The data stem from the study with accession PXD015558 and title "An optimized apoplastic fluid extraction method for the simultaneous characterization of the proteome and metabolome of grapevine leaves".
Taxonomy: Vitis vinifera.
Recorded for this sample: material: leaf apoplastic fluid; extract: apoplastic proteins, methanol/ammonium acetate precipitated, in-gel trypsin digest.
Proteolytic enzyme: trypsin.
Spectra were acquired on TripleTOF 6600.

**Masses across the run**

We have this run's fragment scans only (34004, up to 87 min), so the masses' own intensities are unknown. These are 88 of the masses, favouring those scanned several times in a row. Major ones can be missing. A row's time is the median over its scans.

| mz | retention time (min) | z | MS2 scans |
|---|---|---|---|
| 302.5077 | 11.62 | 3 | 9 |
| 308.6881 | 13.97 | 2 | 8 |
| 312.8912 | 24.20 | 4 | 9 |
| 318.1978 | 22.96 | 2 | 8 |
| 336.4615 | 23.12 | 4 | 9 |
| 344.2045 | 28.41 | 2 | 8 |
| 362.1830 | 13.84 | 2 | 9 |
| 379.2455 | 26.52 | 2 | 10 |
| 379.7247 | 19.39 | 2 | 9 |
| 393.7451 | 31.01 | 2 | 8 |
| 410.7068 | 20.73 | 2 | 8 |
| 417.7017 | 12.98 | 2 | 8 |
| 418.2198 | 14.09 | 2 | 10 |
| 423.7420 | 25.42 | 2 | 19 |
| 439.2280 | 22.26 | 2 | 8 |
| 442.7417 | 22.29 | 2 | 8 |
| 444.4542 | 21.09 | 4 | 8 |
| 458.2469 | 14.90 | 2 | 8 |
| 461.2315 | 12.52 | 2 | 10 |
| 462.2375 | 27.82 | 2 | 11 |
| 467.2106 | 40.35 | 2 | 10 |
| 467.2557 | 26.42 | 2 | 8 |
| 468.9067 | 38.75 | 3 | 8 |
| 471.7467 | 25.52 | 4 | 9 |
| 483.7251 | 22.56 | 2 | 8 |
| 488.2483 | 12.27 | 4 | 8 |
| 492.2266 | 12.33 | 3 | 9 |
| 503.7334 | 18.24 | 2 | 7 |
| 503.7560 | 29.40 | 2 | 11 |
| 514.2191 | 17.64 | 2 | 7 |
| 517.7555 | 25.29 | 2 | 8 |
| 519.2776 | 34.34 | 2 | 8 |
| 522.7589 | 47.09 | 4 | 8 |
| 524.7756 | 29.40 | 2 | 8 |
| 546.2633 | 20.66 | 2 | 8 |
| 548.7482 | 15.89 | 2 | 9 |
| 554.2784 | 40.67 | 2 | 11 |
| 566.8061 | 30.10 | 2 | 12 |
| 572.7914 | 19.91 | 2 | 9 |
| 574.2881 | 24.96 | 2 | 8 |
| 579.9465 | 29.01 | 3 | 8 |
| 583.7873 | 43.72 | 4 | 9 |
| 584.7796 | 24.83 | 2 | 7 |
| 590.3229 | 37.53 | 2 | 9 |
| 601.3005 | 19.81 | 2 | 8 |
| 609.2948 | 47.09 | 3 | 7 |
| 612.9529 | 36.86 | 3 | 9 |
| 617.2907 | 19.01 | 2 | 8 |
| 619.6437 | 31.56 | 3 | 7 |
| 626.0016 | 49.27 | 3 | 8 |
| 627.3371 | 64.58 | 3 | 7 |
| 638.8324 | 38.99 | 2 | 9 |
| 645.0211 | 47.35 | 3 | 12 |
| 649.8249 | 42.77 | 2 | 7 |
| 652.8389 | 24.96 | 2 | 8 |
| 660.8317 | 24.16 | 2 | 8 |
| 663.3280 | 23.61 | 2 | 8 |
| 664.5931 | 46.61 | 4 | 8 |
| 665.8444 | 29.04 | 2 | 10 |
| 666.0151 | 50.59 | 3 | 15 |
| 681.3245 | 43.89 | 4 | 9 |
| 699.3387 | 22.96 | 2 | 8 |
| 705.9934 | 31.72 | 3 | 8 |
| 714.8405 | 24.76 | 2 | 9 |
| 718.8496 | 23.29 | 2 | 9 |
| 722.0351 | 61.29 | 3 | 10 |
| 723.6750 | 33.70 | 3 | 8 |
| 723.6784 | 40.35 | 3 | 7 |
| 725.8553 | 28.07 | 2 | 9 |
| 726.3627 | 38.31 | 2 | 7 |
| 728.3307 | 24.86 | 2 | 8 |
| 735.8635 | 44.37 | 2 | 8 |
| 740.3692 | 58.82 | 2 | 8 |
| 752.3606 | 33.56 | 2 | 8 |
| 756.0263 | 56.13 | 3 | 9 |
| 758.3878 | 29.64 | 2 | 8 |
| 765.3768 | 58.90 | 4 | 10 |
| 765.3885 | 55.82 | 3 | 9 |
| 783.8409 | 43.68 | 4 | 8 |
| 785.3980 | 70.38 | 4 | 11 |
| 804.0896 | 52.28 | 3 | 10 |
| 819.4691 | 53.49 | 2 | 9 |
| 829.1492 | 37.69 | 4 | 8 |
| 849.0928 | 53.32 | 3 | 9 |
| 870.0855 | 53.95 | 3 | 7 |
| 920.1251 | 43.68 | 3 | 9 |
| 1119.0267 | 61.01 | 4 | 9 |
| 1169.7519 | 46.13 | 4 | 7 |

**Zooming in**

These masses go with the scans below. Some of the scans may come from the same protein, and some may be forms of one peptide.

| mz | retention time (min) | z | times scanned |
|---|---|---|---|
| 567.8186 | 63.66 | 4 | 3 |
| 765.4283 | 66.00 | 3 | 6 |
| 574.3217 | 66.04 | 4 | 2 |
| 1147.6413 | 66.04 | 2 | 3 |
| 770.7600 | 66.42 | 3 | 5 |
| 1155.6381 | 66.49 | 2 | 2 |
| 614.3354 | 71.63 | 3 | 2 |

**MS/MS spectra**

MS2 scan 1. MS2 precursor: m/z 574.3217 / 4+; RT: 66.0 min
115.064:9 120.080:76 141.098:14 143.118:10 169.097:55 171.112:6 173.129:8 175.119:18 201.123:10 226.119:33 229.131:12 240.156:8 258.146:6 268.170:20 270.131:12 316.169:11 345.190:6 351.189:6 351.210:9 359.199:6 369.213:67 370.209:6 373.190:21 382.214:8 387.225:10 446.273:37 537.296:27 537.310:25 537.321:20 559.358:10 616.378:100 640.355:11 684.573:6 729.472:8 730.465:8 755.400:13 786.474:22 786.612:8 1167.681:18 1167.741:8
Plausible peptides: {"[Delta:H(2)C(2)]-AAVTPAFAPQFPGLNGLGLSIAR": "45%", "[Delta:H(2)C(2)]-AAVTPAFAPQFPGLNGLGLSLAR": "45%"}
These differ only by I and L, which have the same mass.
Interpreted peaks (top candidate):
Imm-F 120.080
a2+ 141.098
int. AV-CO 143.118
b2+ 169.097
int. AV 171.112
int. VT-CO 173.129
y1+ 175.119
int. VT 201.123
int. PQ 226.119
y2-NH3+ 229.131
int. GLS 258.146
b3+ 268.170
int. PAF 316.169
b4-H2O+ 351.210
b4+ 369.213
int. PQF 373.190
int. PGLN 382.214
y4+ 446.273
b6+ 537.310
y5+ 559.358
y6+ 616.378
int. PQFPGL 640.355
y7+ 729.472
b8+ 755.400
y8+ 786.474
y12+ 1167.681

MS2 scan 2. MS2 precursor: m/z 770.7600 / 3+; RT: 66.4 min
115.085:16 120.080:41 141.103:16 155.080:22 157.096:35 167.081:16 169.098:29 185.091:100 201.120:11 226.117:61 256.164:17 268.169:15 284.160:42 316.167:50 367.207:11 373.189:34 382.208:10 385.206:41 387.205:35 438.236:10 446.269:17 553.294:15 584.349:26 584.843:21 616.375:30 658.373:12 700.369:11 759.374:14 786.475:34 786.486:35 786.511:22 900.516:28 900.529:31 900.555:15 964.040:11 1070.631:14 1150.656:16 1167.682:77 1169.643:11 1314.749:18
Plausible peptides: {"[Acetyl]-AAVTPAFAPQFPGLNGLGLSIAR": "45%", "[Acetyl]-AAVTPAFAPQFPGLNGLGLSLAR": "45%"}
These differ only by I and L, which have the same mass.
Interpreted peaks (top candidate):
Imm-F 120.080
int. PA-CO 141.103
int. PG 155.080
a2+ 157.096
b2-H2O+ 167.081
int. PA 169.098
b2+ 185.091
int. VT 201.120
int. PQ 226.117
a3+ 256.164
int. PGL 268.169
b3+ 284.160
int. PAF 316.167
b4-H2O+ 367.207
int. PQF 373.189
int. PGLN 382.208
b4+ 385.206
int. PAFA 387.205
y4+ 446.269
b6+ 553.294
y12++ 584.349
y12++ M+1 584.843
y6+ 616.375
b7+ 700.369
y8+ 786.486
y9+ 900.529
y11+ 1070.631
y12-NH3+ 1150.656
y12+ 1167.682
y13+ 1314.749

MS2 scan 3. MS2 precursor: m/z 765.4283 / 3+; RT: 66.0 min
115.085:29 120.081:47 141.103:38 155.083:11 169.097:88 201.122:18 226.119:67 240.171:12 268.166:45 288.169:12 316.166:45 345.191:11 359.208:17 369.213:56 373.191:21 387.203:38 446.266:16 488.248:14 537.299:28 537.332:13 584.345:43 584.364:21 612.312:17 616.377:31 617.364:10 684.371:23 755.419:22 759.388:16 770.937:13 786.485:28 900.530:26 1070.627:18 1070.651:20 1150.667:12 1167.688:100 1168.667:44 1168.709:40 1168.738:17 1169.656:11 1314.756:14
Plausible peptides: {"[Delta:H(2)C(2)]-AAVTPAFAPQFPGLNGLGLSIAR": "45%", "[Delta:H(2)C(2)]-AAVTPAFAPQFPGLNGLGLSLAR": "45%"}
These differ only by I and L, which have the same mass.
Interpreted peaks (top candidate):
Imm-F 120.081
a2+ 141.103
int. PG 155.083
b2+ 169.097
int. VT 201.122
int. PQ 226.119
a3+ 240.171
b3+ 268.166
int. PAF 316.166
b4+ 369.213
int. PQF 373.191
int. PAFA 387.203
y4+ 446.266
b6+ 537.299
y12++ 584.345
int. PAFAPQ 612.312
y6+ 616.377
b7+ 684.371
b8+ 755.419
y8+ 786.485
y9+ 900.530
y11+ 1070.627
y12-NH3+ 1150.667
y12+ 1167.688
y12+ M+1 1168.709
y13+ 1314.756

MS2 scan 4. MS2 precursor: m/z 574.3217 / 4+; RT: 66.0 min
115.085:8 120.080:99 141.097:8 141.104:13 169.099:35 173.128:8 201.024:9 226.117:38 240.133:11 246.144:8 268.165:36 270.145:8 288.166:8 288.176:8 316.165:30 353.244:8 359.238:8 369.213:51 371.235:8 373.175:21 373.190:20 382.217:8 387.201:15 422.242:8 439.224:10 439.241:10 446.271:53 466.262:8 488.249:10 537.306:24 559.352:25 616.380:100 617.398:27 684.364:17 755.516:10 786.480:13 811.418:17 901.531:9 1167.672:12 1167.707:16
Plausible peptides: {"[Delta:H(2)C(2)]-AAVTPAFAPQFPGLNGLGLSIAR": "45%", "[Delta:H(2)C(2)]-AAVTPAFAPQFPGLNGLGLSLAR": "45%"}
These differ only by I and L, which have the same mass.
Interpreted peaks (top candidate):
Imm-F 120.080
a2+ 141.104
b2+ 169.099
int. PQ 226.117
b3+ 268.165
int. TPA 270.145
int. PAF 316.165
y3+ 359.238
b4+ 369.213
int. PQF 373.190
int. PAFA 387.201
int. PGLNG 439.224
y4+ 446.271
b5+ 466.262
b6+ 537.306
y5+ 559.352
y6+ 616.380
b7+ 684.364
y8+ 786.480
y12+ 1167.672

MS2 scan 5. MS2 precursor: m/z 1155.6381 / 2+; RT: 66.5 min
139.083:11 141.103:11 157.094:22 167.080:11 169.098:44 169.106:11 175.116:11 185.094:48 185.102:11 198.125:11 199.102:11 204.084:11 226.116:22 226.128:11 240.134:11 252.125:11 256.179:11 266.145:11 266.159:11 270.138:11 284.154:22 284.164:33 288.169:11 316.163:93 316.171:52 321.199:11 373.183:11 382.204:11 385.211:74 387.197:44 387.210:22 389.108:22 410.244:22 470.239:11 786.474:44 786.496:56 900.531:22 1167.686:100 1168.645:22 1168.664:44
Plausible peptides: {"[Acetyl]-AAVTPAFAPQFPGLNGLGLSIAR": "20%", "[Acetyl]-AAVTPAFAPQFPGLNGLGLSLAR": "20%"}
These differ only by I and L, which have the same mass.
Interpreted peaks (top candidate):
a2+ 157.094
b2-H2O+ 167.080
y1+ 175.116
b2+ 185.094
b3-H2O+ 266.145
b3+ 284.164
int. PAF 316.171
int. PQF 373.183
b4+ 385.211
int. PAFA 387.210
int. PQFP 470.239
y8+ 786.474
y9+ 900.531
y12+ 1167.686

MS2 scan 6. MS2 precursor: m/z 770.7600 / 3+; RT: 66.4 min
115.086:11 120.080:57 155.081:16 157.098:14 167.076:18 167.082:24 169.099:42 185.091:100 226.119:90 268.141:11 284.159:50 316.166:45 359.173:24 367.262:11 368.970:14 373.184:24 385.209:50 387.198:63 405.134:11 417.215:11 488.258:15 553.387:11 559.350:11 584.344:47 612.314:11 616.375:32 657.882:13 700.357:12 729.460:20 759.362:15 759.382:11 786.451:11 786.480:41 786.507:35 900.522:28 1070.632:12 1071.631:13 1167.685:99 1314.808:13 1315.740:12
Plausible peptides: {"[Acetyl]-AAVTPAFAPQFPGLNGLGLSIAR": "45%", "[Acetyl]-AAVTPAFAPQFPGLNGLGLSLAR": "45%"}
These differ only by I and L, which have the same mass.
Interpreted peaks (top candidate):
Imm-F 120.080
int. PG 155.081
a2+ 157.098
b2-H2O+ 167.082
int. PA 169.099
b2+ 185.091
int. PQ 226.119
b3+ 284.159
int. PAF 316.166
int. PQF 373.184
b4+ 385.209
int. PAFA 387.198
int. TPAF 417.215
y5+ 559.350
y12++ 584.344
int. PAFAPQ 612.314
y6+ 616.375
y13++ 657.882
b7+ 700.357
y7+ 729.460
y8+ 786.480
y9+ 900.522
y11+ 1070.632
y11+ M+1 1071.631
y12+ 1167.685

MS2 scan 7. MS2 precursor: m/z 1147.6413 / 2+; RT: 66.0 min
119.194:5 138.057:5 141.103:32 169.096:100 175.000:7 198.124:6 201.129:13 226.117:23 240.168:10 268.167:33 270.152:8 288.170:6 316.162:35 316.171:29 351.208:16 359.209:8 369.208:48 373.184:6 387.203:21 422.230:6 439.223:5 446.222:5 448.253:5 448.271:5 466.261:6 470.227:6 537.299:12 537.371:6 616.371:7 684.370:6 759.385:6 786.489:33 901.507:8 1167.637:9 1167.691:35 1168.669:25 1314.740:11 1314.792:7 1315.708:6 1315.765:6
Plausible peptides: {"[Delta:H(2)C(2)]-AAVTPAFAPQFPGLNGLGLSIAR": "20%", "[Delta:H(2)C(2)]-AAVTPAFAPQFPGLNGLGLSLAR": "20%"}
These differ only by I and L, which have the same mass.
Interpreted peaks (top candidate):
a2+ 141.103
b2+ 169.096
int. PQ-CO 198.124
int. PQ 226.117
a3+ 240.168
b3+ 268.167
int. PAF 316.162
b4-H2O+ 351.208
b4+ 369.208
int. PQF 373.184
int. PAFA 387.203
int. PGLNG 439.223
b5-H2O+ 448.253
b5+ 466.261
b6+ 537.299
y6+ 616.371
b7+ 684.370
y8+ 786.489
y12+ 1167.691
y13+ 1314.740
y13+ M+1 1315.765

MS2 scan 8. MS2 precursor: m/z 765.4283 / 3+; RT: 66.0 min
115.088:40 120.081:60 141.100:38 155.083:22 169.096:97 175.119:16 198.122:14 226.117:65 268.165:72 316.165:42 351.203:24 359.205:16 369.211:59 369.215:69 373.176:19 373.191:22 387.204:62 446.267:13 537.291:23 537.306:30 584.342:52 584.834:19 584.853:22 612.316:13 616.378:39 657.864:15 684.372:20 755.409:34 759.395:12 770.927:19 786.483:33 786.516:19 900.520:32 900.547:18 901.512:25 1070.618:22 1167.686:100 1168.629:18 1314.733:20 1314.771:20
Plausible peptides: {"[Delta:H(2)C(2)]-AAVTPAFAPQFPGLNGLGLSIAR": "45%", "[Delta:H(2)C(2)]-AAVTPAFAPQFPGLNGLGLSLAR": "45%"}
These differ only by I and L, which have the same mass.
Interpreted peaks (top candidate):
Imm-F 120.081
a2+ 141.100
int. PG 155.083
b2+ 169.096
y1+ 175.119
int. PQ-CO 198.122
int. PQ 226.117
b3+ 268.165
int. PAF 316.165
b4-H2O+ 351.203
b4+ 369.215
int. PQF 373.191
int. PAFA 387.204
y4+ 446.267
b6+ 537.306
y12++ 584.342
y12++ M+1 584.834
y12++ M+1 584.853
int. PAFAPQ 612.316
y6+ 616.378
y13++ 657.864
b7+ 684.372
b8+ 755.409
y8+ 786.483
y9+ 900.520
y9+ M+1 901.512
y11+ 1070.618
y12+ 1167.686
y13+ 1314.771

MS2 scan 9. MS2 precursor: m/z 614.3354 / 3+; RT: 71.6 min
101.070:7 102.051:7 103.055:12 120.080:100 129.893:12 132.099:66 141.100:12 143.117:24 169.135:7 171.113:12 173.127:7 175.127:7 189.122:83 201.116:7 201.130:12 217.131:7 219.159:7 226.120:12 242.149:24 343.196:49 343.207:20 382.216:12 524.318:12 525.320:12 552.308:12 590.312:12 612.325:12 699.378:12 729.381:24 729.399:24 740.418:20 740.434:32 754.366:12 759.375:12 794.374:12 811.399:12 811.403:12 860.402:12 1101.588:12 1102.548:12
Plausible peptides: {"AAVTPAFAPQFPGLNGLGL": "85%"}
Interpreted peaks:
Imm-Q 101.070
Imm-F 120.080
y1+ 132.099
y2-H2O+ 171.113
y2+ 189.122
int. PQ 226.120
b3+ 242.149
b4+ 343.196
int. PGLNGL 552.308
b8+ 729.399
y8+ 740.434
b11+ 1101.588

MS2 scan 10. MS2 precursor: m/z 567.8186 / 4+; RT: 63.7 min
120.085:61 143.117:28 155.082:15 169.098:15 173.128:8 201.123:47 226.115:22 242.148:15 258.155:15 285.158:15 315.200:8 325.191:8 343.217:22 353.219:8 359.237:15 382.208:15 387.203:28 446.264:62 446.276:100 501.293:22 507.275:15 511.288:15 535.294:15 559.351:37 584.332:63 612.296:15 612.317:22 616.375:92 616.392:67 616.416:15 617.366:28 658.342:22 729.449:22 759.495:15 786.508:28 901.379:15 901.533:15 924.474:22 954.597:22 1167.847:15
Plausible peptides: {"AAVTPAFAPQFPGLNGLGLSIAR": "45%", "AAVTPAFAPQFPGLNGLGLSLAR": "45%"}
These differ only by I and L, which have the same mass.
Interpreted peaks (top candidate):
b3+ 242.148
int. GLN 285.158
b4-H2O+ 325.191
y3+ 359.237
int. PGLN 382.208
int. PAFA 387.203
y4+ 446.276
b6+ 511.288
y5+ 559.351
y12++ 584.332
int. PAFAPQ 612.317
y6+ 616.375
b7+ 658.342
y7+ 729.449
y8+ 786.508

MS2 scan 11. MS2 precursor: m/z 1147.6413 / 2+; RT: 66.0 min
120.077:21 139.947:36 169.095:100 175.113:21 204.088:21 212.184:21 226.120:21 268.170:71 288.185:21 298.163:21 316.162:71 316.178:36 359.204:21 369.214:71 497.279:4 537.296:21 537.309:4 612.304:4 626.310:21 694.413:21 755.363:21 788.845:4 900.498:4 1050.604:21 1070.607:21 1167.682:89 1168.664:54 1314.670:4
Plausible peptides: {"[Delta:H(2)C(2)]-AAVTPAFAPQFPGLNGLGLSIAR": "20%", "[Delta:H(2)C(2)]-AAVTPAFAPQFPGLNGLGLSLAR": "20%"}
These differ only by I and L, which have the same mass.
Interpreted peaks (top candidate):
b2+ 169.095
y1+ 175.113
int. PQ 226.120
b3+ 268.170
int. PAF 316.162
b4+ 369.214
b6+ 537.309
int. PAFAPQ 612.304
y9+ 900.498
y11+ 1070.607
y12+ 1167.682

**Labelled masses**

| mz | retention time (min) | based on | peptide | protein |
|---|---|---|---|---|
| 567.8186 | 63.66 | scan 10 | AAVTPAFAPQFPGLNGLGLSIAR (I or L uncertain) | Germin-like protein (A0ABY9CT89) |
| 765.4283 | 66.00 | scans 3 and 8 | [Delta:H(2)C(2)]-AAVTPAFAPQFPGLNGLGLSIAR (I or L uncertain) | Germin-like protein (A0ABY9CT89) |
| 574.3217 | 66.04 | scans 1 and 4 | [Delta:H(2)C(2)]-AAVTPAFAPQFPGLNGLGLSIAR (I or L uncertain) | Germin-like protein (A0ABY9CT89) |
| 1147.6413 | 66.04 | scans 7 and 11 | [Delta:H(2)C(2)]-AAVTPAFAPQFPGLNGLGLSIAR (only a guess) | Germin-like protein (A0ABY9CT89), if the peptide is right |
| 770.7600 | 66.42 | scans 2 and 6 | [Acetyl]-AAVTPAFAPQFPGLNGLGLSIAR (I or L uncertain) | Germin-like protein (A0ABY9CT89) |
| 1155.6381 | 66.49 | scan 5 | [Acetyl]-AAVTPAFAPQFPGLNGLGLSIAR (only a guess) | Germin-like protein (A0ABY9CT89), if the peptide is right |
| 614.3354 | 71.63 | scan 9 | AAVTPAFAPQFPGLNGLGL | Germin-like protein (A0ABY9CT89) |

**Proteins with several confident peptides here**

- Scans 1, 2, 3, 4, 6, 8, 9 and 10: 2 peptides of Germin-like protein (VitviT2T_016286, A0ABY9CT89). These scans cover residues 116-138 of its 258 residues. Scans 5, 7 and 11 may belong here too.